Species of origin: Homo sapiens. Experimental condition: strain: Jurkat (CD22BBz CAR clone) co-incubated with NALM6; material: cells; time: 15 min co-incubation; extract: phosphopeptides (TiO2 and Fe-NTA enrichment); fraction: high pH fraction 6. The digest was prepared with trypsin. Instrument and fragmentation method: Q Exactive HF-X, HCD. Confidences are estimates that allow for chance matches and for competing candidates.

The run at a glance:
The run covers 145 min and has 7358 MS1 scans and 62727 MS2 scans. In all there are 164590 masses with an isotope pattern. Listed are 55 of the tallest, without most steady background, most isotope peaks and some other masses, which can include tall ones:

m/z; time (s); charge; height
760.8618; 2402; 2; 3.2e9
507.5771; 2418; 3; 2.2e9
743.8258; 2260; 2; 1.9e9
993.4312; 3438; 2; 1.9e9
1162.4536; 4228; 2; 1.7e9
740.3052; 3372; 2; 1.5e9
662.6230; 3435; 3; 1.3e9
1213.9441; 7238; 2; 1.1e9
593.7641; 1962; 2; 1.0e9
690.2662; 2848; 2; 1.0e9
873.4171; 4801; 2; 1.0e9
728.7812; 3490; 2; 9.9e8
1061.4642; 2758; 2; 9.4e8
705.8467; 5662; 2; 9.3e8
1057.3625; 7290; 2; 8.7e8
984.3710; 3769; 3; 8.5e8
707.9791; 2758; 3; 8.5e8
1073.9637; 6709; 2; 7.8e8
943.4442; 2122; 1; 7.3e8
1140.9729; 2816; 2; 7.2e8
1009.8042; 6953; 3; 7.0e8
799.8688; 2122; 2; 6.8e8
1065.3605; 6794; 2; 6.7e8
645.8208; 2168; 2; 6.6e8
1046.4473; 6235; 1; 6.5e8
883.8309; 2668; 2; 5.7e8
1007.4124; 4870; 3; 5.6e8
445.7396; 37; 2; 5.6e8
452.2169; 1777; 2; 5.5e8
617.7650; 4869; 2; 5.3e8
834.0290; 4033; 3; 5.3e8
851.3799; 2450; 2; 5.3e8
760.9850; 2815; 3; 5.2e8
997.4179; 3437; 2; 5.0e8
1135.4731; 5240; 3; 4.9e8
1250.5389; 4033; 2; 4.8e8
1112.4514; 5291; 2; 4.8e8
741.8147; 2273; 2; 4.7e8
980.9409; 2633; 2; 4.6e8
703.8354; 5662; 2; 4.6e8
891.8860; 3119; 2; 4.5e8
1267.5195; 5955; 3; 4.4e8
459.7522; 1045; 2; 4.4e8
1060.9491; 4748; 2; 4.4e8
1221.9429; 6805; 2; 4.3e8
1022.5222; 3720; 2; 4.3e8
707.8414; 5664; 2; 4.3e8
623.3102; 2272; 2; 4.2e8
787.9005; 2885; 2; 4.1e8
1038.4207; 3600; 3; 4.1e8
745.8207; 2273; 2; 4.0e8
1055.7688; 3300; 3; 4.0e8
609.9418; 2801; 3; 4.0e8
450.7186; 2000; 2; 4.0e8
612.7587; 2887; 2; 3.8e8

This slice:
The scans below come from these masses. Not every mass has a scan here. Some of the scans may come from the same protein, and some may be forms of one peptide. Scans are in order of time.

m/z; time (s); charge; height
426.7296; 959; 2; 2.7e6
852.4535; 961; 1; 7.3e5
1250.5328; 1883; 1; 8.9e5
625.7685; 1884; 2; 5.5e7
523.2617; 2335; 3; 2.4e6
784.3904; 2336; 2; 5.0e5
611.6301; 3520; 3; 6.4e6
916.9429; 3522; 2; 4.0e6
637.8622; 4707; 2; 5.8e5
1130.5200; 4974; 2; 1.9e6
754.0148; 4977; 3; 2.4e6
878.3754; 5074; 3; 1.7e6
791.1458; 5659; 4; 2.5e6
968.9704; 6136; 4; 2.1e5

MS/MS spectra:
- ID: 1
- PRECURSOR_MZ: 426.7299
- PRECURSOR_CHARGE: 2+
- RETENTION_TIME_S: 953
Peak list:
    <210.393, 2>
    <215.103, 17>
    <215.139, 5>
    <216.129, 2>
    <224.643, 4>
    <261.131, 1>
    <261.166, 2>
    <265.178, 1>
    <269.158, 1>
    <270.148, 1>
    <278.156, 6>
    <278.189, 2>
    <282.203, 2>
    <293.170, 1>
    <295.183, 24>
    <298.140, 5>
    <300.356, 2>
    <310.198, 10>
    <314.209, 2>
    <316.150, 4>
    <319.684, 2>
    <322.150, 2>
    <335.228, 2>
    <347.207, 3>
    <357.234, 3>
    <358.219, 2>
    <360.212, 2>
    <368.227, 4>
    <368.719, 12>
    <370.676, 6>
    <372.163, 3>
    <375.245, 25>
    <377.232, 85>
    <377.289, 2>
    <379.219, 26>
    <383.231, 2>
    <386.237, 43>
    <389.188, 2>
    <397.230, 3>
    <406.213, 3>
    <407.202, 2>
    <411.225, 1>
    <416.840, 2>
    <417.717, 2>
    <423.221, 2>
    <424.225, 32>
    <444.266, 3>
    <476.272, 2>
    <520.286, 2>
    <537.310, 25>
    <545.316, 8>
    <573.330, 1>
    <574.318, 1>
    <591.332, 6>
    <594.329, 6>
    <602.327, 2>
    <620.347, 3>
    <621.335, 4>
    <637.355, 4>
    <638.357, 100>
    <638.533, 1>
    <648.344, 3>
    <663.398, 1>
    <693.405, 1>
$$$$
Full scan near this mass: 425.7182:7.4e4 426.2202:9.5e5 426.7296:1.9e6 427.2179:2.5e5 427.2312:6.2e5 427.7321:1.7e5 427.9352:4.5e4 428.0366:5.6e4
Ion assignments: {"215.103": "b2", "215.139": "internal TL", "269.158": "y4++", "278.156": "y2-NH3", "295.183": "y2", "298.140": "b3-H2O", "314.209": "internal VTL", "316.150": "b3", "319.684": "y5++", "360.212": "y6-H2O++", "406.213": "y3-H2O", "407.202": "y3-NH3", "411.225": "b4-H2O", "424.225": "y3", "520.286": "y4-NH3", "537.310": "y4", "620.347": "y5-H2O", "621.335": "y5-NH3", "638.357": "y5"}
Rank 1: DVTLENR(+6.02), probability 98%

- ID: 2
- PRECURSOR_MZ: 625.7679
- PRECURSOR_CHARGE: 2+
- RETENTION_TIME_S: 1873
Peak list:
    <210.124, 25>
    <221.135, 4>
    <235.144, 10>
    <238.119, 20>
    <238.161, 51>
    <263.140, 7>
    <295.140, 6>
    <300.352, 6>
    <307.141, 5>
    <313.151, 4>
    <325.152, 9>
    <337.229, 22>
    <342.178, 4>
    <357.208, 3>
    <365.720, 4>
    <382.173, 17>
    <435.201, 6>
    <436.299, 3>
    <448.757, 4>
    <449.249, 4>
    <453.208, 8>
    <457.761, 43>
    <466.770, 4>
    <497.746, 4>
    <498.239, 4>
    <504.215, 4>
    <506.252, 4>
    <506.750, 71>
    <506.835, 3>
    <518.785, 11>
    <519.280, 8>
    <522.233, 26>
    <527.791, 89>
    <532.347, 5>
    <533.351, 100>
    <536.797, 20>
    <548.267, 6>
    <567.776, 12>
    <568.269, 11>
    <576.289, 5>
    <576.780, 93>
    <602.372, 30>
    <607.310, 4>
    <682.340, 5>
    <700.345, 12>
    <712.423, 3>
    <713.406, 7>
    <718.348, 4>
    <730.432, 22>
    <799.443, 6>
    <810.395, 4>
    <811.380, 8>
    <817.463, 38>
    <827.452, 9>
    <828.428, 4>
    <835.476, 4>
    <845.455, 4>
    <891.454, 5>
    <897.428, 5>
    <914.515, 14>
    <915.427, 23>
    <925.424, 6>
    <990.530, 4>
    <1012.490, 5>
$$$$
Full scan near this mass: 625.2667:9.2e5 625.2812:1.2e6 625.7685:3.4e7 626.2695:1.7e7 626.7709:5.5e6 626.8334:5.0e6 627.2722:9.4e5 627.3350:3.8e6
Ion assignments: {"221.135": "y2-NH3", "238.119": "b3-H3PO4", "238.161": "y2", "295.140": "internal PSQ-H2O", "313.151": "internal PSQ", "325.152": "b4-H3PO4", "337.229": "y3", "365.720": "y7-H3PO4++", "436.299": "y4", "453.208": "b5-H3PO4", "457.761": "y9-H3PO4++", "497.746": "y9-H2O++", "498.239": "y9-NH3++", "506.750": "y9++", "533.351": "y5", "548.267": "y10-H3PO4++", "576.780": "p-H3PO4++", "602.372": "y6-H3PO4", "682.340": "y6-H2O", "700.345": "y6", "730.432": "y7-H3PO4", "810.395": "y7-H2O", "811.380": "y7-NH3", "817.463": "y8-H3PO4", "897.428": "y8-H2O", "914.515": "y9-H3PO4", "1012.490": "y9"}
Rank 1: GT(+79.97)PSQS(+79.97)PVVGR(+6.02), probability 99%

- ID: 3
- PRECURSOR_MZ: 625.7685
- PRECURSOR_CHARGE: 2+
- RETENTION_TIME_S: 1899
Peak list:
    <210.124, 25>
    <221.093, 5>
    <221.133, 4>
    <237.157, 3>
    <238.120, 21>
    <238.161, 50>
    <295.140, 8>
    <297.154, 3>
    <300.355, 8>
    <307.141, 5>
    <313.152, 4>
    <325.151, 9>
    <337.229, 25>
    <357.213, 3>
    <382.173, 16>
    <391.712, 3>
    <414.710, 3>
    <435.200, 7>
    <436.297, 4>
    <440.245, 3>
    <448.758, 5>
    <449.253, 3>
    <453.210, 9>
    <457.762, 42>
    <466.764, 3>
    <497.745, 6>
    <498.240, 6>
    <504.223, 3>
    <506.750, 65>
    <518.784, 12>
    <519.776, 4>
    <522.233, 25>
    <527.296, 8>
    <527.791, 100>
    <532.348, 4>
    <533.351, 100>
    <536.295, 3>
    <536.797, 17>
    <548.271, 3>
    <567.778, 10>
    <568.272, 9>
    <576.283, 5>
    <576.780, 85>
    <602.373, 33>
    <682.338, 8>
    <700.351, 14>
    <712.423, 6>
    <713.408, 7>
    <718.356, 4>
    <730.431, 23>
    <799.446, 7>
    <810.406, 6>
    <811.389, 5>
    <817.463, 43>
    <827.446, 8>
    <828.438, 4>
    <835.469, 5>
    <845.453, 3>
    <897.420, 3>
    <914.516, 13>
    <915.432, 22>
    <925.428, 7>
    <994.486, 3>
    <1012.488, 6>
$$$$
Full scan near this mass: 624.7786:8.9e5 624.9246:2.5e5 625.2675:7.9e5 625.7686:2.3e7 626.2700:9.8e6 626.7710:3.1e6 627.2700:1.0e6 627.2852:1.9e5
The same precursor as scan 2 and at about the same time. Recurring here: scan 2's y2, y3, y4, y5, y6, y9 and y9++.
Ion assignments: {"221.133": "y2-NH3", "238.120": "b3-H3PO4", "238.161": "y2", "295.140": "internal PSQ-H2O", "313.152": "internal PSQ", "325.151": "b4-H3PO4", "337.229": "y3", "414.710": "y7++", "436.297": "y4", "453.210": "b5-H3PO4", "457.762": "y9-H3PO4++", "497.745": "y9-H2O++", "498.240": "y9-NH3++", "506.750": "y9++", "533.351": "y5", "548.271": "y10-H3PO4++", "576.780": "p-H3PO4++", "602.373": "y6-H3PO4", "682.338": "y6-H2O", "700.351": "y6", "730.431": "y7-H3PO4", "810.406": "y7-H2O", "811.389": "y7-NH3", "817.463": "y8-H3PO4", "897.420": "y8-H2O", "914.516": "y9-H3PO4", "915.432": "y8", "994.486": "y9-H2O", "1012.488": "y9"}
Rank 1: GT(+79.97)PSQS(+79.97)PVVGR(+6.02), probability 99%

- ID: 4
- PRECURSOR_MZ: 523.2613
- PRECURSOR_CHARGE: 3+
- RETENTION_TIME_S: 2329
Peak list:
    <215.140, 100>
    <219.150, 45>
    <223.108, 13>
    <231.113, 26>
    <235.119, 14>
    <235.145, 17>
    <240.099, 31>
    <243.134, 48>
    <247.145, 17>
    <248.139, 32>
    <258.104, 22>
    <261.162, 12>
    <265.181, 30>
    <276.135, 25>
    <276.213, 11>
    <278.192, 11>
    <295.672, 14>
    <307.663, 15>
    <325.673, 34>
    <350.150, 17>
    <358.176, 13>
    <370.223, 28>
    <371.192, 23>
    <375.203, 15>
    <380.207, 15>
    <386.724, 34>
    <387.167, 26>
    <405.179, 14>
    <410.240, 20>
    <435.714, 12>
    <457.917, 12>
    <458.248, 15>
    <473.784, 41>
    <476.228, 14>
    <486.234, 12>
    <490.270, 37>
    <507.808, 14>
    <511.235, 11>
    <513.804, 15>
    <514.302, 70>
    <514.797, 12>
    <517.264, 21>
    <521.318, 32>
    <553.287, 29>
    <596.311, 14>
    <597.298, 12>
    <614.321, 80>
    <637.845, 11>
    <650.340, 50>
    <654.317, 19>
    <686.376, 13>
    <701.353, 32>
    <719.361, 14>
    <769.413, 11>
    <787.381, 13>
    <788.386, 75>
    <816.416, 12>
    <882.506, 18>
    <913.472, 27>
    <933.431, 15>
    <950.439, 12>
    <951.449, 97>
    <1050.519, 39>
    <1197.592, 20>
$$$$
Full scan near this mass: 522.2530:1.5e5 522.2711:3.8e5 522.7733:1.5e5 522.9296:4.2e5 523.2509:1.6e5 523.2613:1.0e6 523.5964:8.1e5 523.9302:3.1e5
Ion assignments: {"215.140": "a2", "219.150": "internal FV-CO", "235.119": "internal PH", "243.134": "b2", "247.145": "internal FV", "248.139": "internal QF-CO", "265.181": "y2", "276.135": "internal QF", "307.663": "y5++", "371.192": "b3", "375.203": "internal QFV", "380.207": "y3", "387.167": "internal EQF-H2O", "405.179": "internal EQF", "476.228": "y8++", "517.264": "y4", "596.311": "y5-H2O", "597.298": "y5-NH3", "614.321": "y5", "654.317": "y11-H2O++", "701.353": "y6", "788.386": "y7", "933.431": "y8-H2O", "951.449": "y8", "1050.519": "y9", "1197.592": "y10"}
Rank 1: IEQFVYSSPHDNK(+4.03), probability 99%

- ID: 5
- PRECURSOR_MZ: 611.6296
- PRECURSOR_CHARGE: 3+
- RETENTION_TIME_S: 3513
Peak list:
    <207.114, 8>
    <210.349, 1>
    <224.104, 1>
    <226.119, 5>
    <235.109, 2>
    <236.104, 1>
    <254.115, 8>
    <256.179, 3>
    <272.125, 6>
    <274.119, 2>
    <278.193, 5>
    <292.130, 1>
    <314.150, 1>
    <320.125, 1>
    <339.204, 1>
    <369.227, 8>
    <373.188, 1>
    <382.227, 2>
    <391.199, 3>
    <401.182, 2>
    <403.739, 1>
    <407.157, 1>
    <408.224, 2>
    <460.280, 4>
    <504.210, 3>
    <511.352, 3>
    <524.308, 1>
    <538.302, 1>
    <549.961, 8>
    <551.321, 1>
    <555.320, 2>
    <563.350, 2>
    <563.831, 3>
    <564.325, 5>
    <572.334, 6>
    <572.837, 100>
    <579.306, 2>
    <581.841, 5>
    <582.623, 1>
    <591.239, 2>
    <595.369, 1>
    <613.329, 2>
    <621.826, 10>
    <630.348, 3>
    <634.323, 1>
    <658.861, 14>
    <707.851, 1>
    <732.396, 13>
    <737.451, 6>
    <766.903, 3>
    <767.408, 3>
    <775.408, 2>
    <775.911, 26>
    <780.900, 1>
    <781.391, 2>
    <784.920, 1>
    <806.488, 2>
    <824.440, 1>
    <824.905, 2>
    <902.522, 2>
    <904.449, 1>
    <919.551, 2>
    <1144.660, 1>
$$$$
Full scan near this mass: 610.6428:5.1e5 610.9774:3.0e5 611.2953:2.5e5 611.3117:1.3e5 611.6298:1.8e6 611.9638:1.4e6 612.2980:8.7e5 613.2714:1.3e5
Ion assignments: {"207.114": "internal SF-CO", "226.119": "internal PQ", "235.109": "internal SF", "254.115": "b3-H2O", "256.179": "y4++", "272.125": "b3", "274.119": "internal SFG-H2O", "278.193": "y2", "292.130": "internal SFG", "320.125": "internal FGD", "339.204": "internal PQL", "369.227": "y6++", "401.182": "b4-H2O", "403.739": "y7-H3PO4++", "407.157": "internal SFGD", "460.280": "y8-H3PO4++", "504.210": "internal PSFGD", "511.352": "y4", "524.308": "y9-H3PO4++", "572.837": "y10-H3PO4++", "582.623": "y15+++", "591.239": "b6", "621.826": "y10++", "630.348": "y11-H3PO4++", "658.861": "y12-H3PO4++", "707.851": "y12++", "732.396": "y13-H3PO4++", "737.451": "y6", "775.911": "y14-H3PO4++", "781.391": "y13++", "824.440": "y15-H3PO4++", "824.905": "y14++", "904.449": "y7", "919.551": "y8-H3PO4", "1144.660": "y10-H3PO4"}
Rank 1: SPSFGDPQLS(+79.97)PEAR(+6.02)PR(+6.02), probability 99%

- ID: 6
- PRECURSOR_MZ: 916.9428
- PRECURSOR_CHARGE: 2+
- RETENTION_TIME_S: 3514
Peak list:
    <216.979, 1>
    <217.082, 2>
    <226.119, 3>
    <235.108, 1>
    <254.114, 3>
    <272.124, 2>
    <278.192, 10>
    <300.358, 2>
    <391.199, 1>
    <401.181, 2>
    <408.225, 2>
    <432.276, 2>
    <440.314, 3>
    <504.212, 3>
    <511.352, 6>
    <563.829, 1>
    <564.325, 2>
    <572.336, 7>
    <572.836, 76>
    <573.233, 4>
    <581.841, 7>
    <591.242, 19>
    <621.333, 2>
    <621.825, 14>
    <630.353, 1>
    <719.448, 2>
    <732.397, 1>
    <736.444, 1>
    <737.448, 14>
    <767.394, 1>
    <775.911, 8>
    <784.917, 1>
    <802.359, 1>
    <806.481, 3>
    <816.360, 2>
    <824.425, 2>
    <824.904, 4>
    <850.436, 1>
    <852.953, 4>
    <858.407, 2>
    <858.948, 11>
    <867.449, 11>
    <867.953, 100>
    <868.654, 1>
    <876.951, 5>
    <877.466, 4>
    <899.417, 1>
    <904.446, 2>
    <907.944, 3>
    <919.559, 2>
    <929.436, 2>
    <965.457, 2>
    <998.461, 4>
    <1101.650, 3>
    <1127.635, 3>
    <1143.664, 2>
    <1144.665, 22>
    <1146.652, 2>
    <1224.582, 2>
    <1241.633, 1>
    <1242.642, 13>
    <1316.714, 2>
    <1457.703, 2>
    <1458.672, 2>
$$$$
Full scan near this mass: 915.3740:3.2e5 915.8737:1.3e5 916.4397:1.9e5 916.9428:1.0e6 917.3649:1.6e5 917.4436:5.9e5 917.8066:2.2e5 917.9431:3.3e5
Same neutral mass as scan 5, at another charge and at about the same time. Shared peaks include that scan's b3, b6, y2, y4, y6, y7, y10++ and y14++.
Ion assignments: {"226.119": "internal PQ", "235.108": "internal SF", "254.114": "b3-H2O", "272.124": "b3", "278.192": "y2", "401.181": "b4-H2O", "440.314": "y3", "504.212": "internal PSFGD", "511.352": "y4", "572.836": "y10-H3PO4++", "573.233": "b6-H2O", "591.242": "b6", "621.825": "y10++", "630.353": "y11-H3PO4++", "732.397": "y13-H3PO4++", "737.448": "y6", "775.911": "y14-H3PO4++", "816.360": "b8", "824.904": "y14++", "867.953": "p-H3PO4++", "904.446": "y7", "907.944": "p-H2O++", "919.559": "y8-H3PO4", "929.436": "b9", "998.461": "b10-H3PO4", "1144.665": "y10-H3PO4", "1242.642": "y10", "1316.714": "y12-H3PO4", "1457.703": "b14-H3PO4"}
Rank 1: SPSFGDPQLS(+79.97)PEAR(+6.02)PR(+6.02), probability 99%

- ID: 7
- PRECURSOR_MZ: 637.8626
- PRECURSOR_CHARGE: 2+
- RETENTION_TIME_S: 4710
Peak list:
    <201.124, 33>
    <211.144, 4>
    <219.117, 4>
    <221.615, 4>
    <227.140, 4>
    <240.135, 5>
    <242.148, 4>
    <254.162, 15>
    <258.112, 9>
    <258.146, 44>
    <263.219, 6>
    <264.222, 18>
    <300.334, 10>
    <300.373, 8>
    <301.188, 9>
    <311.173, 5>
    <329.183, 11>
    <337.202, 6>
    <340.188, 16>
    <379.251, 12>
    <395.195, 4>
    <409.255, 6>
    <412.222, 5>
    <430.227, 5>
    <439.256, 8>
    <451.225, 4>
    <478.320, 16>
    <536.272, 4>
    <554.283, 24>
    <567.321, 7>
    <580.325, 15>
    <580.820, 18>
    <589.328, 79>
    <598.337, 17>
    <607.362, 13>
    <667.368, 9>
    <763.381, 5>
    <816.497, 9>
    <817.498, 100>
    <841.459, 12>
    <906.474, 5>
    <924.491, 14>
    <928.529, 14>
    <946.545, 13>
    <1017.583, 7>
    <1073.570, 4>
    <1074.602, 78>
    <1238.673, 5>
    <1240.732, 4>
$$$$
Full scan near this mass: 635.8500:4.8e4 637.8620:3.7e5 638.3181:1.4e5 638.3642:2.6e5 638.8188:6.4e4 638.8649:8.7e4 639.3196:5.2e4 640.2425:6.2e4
Ion assignments: {"201.124": "b2", "211.144": "internal PL", "240.135": "b3-H2O", "258.112": "internal GAE", "258.146": "b3", "264.222": "y2", "301.188": "a4", "311.173": "b4-H2O", "329.183": "b4", "340.188": "internal EPL", "379.251": "y3", "409.255": "y7++", "439.256": "internal PLEV", "478.320": "y4", "554.283": "internal PLEVD", "607.362": "y5", "667.368": "internal PLEVDL", "817.498": "y7", "928.529": "y8-H2O", "946.545": "y8", "1017.583": "y9", "1074.602": "y10"}
Rank 1: SLGAEPLEVDLK(+4.03), probability 99%

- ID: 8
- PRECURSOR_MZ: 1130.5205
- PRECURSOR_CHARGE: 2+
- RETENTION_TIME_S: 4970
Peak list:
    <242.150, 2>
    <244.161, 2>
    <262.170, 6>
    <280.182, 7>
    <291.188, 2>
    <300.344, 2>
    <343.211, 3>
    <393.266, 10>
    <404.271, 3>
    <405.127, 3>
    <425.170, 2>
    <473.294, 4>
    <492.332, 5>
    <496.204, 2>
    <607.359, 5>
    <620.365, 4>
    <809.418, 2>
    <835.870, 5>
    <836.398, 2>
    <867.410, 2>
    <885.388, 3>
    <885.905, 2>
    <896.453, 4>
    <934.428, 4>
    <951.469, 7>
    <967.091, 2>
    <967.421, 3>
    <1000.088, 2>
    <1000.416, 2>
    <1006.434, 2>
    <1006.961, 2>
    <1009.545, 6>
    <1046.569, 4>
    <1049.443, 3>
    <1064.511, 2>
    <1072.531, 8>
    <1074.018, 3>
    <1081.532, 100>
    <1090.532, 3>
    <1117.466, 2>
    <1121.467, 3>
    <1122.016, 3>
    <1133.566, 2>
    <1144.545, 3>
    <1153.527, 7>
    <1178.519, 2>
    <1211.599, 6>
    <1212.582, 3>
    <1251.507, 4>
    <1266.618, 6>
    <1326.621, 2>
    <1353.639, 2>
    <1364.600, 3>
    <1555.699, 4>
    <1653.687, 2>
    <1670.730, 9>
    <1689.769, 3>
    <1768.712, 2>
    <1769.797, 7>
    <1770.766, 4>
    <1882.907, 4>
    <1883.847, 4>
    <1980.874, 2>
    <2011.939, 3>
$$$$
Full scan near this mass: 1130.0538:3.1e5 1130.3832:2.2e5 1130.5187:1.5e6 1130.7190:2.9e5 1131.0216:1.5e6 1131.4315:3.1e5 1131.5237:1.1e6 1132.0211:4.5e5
Ion assignments: {"242.150": "internal QL", "262.170": "y2-H2O", "280.182": "y2", "291.188": "b2", "393.266": "y3", "404.271": "b3", "405.127": "internal SSDD", "473.294": "b4-H3PO4", "492.332": "y4", "607.359": "y5", "620.365": "b5-H3PO4", "809.418": "y7", "835.870": "b15-H3PO4++", "885.388": "b16-H3PO4++", "896.453": "y8", "934.428": "b7", "951.469": "b8-H3PO4", "1009.545": "y9", "1049.443": "b8", "1081.532": "p-H3PO4++", "1122.016": "p-NH3++", "1153.527": "b10-H3PO4", "1211.599": "y11", "1251.507": "b10", "1266.618": "b11-H3PO4", "1326.621": "y12", "1353.639": "b12-H3PO4", "1364.600": "b11", "1555.699": "b14-H3PO4", "1653.687": "b14", "1670.730": "b15-H3PO4", "1689.769": "y15", "1768.712": "b15", "1769.797": "b16-H3PO4", "1882.907": "b17-H3PO4", "1980.874": "b17", "2011.939": "b18-H3PO4"}
Rank 1: R(+6.02)QLS(+79.97)FSEDSDLSSDDVLEK(+4.03), probability 98%

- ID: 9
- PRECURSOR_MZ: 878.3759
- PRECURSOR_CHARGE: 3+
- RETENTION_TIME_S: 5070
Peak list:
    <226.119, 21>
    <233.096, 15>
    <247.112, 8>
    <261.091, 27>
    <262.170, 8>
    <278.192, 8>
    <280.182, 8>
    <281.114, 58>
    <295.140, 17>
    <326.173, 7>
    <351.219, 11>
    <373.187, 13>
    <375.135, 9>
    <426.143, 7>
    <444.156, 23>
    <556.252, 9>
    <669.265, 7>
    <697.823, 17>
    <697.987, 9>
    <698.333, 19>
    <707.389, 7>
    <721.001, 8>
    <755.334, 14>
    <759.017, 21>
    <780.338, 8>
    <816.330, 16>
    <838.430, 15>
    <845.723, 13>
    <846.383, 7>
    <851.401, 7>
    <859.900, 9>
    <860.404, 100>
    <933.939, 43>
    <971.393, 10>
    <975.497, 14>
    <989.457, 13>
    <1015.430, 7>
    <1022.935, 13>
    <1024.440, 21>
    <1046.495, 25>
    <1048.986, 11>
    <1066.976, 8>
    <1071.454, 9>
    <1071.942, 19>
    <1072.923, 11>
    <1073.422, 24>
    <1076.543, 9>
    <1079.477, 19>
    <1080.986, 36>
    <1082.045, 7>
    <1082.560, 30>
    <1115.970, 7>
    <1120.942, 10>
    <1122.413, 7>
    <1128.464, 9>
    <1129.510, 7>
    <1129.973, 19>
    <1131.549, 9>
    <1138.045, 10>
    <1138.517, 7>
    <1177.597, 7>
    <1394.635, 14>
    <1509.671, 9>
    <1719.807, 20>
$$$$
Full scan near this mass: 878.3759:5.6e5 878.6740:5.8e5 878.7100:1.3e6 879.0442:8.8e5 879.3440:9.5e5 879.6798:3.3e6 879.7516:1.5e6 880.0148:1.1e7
Ion assignments: {"226.119": "internal PQ", "233.096": "a2", "261.091": "b2", "262.170": "y2-H2O", "280.182": "y2", "326.173": "internal PID", "351.219": "y3", "373.187": "internal PQF", "375.135": "b3", "444.156": "b4-H3PO4", "669.265": "b6-H3PO4", "697.823": "y12++", "707.389": "y6", "755.334": "y13++", "816.330": "b7-H3PO4", "838.430": "y7", "845.723": "p-H3PO4+++", "851.401": "y15-H2O++", "860.404": "y15++", "933.939": "y16++", "975.497": "y8", "989.457": "y17-NH3++", "1046.495": "y18++", "1076.543": "y9", "1177.597": "y10", "1394.635": "y12", "1509.671": "y13", "1719.807": "y15"}
Rank 1: MENS(+79.97)PQFPIDGC(+57.02)TTHMENLAEK(+4.03), probability 99%

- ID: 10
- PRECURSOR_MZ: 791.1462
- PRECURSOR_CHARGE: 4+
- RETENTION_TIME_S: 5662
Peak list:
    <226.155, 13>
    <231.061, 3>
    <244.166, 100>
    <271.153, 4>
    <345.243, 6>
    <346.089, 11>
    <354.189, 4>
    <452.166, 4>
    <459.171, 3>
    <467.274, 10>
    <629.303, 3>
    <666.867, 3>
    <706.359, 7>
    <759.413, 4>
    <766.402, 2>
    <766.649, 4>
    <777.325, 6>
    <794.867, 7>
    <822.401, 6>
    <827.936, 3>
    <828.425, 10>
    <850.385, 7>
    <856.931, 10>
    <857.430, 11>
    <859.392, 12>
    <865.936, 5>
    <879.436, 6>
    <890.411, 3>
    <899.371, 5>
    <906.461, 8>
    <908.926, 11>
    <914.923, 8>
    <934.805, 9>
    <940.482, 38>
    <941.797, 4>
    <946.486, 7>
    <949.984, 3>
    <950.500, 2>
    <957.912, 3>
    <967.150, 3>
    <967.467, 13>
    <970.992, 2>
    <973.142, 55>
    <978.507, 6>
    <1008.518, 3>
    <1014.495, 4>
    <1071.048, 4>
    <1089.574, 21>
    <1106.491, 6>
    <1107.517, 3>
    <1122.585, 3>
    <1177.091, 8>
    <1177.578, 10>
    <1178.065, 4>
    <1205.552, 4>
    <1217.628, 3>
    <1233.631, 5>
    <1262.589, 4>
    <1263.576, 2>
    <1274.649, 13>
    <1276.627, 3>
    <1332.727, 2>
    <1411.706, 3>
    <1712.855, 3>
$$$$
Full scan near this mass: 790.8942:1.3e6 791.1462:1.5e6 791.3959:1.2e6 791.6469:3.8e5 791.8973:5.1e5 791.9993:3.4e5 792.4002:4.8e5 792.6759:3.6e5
Ion assignments: {"226.155": "y2-H2O", "244.166": "y2", "271.153": "b2", "354.189": "b3-H3PO4", "452.166": "b3", "467.274": "b4-H3PO4", "666.867": "y13++", "759.413": "y15++", "766.402": "p-H3PO4++++", "766.649": "p-H3PO4++++ isotope", "777.325": "b6", "827.936": "y16++", "865.936": "b16-H3PO4++", "890.411": "b7", "914.923": "b16++", "934.805": "b26+++", "949.984": "y18++", "950.500": "y9-H2O", "970.992": "b18-H3PO4++", "973.142": "b27+++", "978.507": "y19++", "1008.518": "b9-H3PO4", "1106.491": "b9", "1122.585": "y11", "1205.552": "b10", "1262.589": "b11", "1332.727": "y13"}
Rank 1: NRT(+79.97)LPDLSEVGPFHGQPLGPGLRPGEDPK isolated at M+1, probability 99%

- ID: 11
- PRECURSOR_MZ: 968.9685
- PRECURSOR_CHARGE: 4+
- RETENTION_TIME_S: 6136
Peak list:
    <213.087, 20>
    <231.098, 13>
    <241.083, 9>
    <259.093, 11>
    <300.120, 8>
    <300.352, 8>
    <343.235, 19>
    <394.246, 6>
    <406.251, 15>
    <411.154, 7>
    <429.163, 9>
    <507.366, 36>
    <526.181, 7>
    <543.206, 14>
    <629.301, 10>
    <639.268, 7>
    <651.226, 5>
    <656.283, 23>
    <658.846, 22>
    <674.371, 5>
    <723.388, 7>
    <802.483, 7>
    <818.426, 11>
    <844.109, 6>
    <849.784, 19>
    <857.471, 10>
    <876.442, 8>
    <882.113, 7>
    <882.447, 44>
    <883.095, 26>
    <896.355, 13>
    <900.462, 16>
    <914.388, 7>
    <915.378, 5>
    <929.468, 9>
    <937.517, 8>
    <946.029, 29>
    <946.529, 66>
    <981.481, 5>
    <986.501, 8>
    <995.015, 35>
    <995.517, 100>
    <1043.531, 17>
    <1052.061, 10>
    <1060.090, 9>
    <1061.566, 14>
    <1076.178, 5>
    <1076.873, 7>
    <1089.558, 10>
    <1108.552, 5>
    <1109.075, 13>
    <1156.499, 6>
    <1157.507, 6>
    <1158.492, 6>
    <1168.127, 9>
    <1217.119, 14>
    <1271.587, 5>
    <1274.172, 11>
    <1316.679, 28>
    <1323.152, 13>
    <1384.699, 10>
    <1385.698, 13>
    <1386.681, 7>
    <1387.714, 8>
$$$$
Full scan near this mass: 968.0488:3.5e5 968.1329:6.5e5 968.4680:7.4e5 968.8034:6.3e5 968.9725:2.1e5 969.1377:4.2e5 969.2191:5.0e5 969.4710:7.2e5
Ion assignments: {"406.251": "y4", "629.301": "b7-H3PO4", "658.846": "y14++", "857.471": "y9", "995.015": "y20-NH3++", "1061.566": "y11", "1316.679": "y14", "1387.714": "y15"}
Rank 1: AAFGT(+79.97)QAPDPGSTESLQEK(+4.03)PM(+15.99)EIAPSAGFGGSLHPGAR(+6.02), probability 25%; else AAFGTQAPDPGSTES(+79.97)LQEK(+4.03)PM(+15.99)EIAPSAGFGGSLHPGAR(+6.02), probability 15%; else AAFGTQAPDPGS(+79.97)TESLQEK(+4.03)PM(+15.99)EIAPSAGFGGSLHPGAR(+6.02), probability 10%; else AAFGTQAPDPGST(+79.97)ESLQEK(+4.03)PM(+15.99)EIAPSAGFGGSLHPGAR(+6.02), probability 5%
Same sequence; the site is what is uncertain.

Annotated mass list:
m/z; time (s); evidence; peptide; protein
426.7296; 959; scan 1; DVTLENR(+6.02); SARS1
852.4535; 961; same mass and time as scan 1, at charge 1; DVTLENR(+6.02); SARS1
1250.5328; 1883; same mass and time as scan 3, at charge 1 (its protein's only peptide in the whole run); GT(+79.97)PSQS(+79.97)PVVGR(+6.02); AGFG1 (rests on one peptide)
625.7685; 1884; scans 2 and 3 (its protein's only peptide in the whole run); GT(+79.97)PSQS(+79.97)PVVGR(+6.02); AGFG1 (rests on one peptide)
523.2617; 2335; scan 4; IEQFVYSSPHDNK(+4.03); SARS1
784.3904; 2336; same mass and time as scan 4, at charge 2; IEQFVYSSPHDNK(+4.03); SARS1
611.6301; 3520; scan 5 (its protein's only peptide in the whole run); SPSFGDPQLS(+79.97)PEAR(+6.02)PR(+6.02); SVIL (rests on one peptide)
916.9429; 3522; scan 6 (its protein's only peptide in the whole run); SPSFGDPQLS(+79.97)PEAR(+6.02)PR(+6.02); SVIL (rests on one peptide)
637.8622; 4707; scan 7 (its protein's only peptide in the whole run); SLGAEPLEVDLK(+4.03); NNT (rests on one peptide)
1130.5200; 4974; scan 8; R(+6.02)QLS(+79.97)FSEDSDLSSDDVLEK(+4.03); MICAL3
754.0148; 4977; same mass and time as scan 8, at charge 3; R(+6.02)QLS(+79.97)FSEDSDLSSDDVLEK(+4.03); MICAL3
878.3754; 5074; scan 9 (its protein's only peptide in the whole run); MENS(+79.97)PQFPIDGC(+57.02)TTHMENLAEK(+4.03); CNNM4 (rests on one peptide)
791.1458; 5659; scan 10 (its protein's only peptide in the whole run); NRT(+79.97)LPDLSEVGPFHGQPLGPGLRPGEDPK isolated at M+1; ULK1 (rests on one peptide)
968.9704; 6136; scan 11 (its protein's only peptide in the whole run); AAFGT(+79.97)QAPDPGSTESLQEK(+4.03)PM(+15.99)EIAPSAGFGGSLHPGAR(+6.02) (only a guess); ULK1, if the peptide is right (rests on one peptide)

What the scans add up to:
- Scans 1 and 4: 2 peptides of Serine--tRNA ligase, cytoplasmic (SARS1, P49591). These scans cover residues 324-336 and 499-505 of its 514 residues.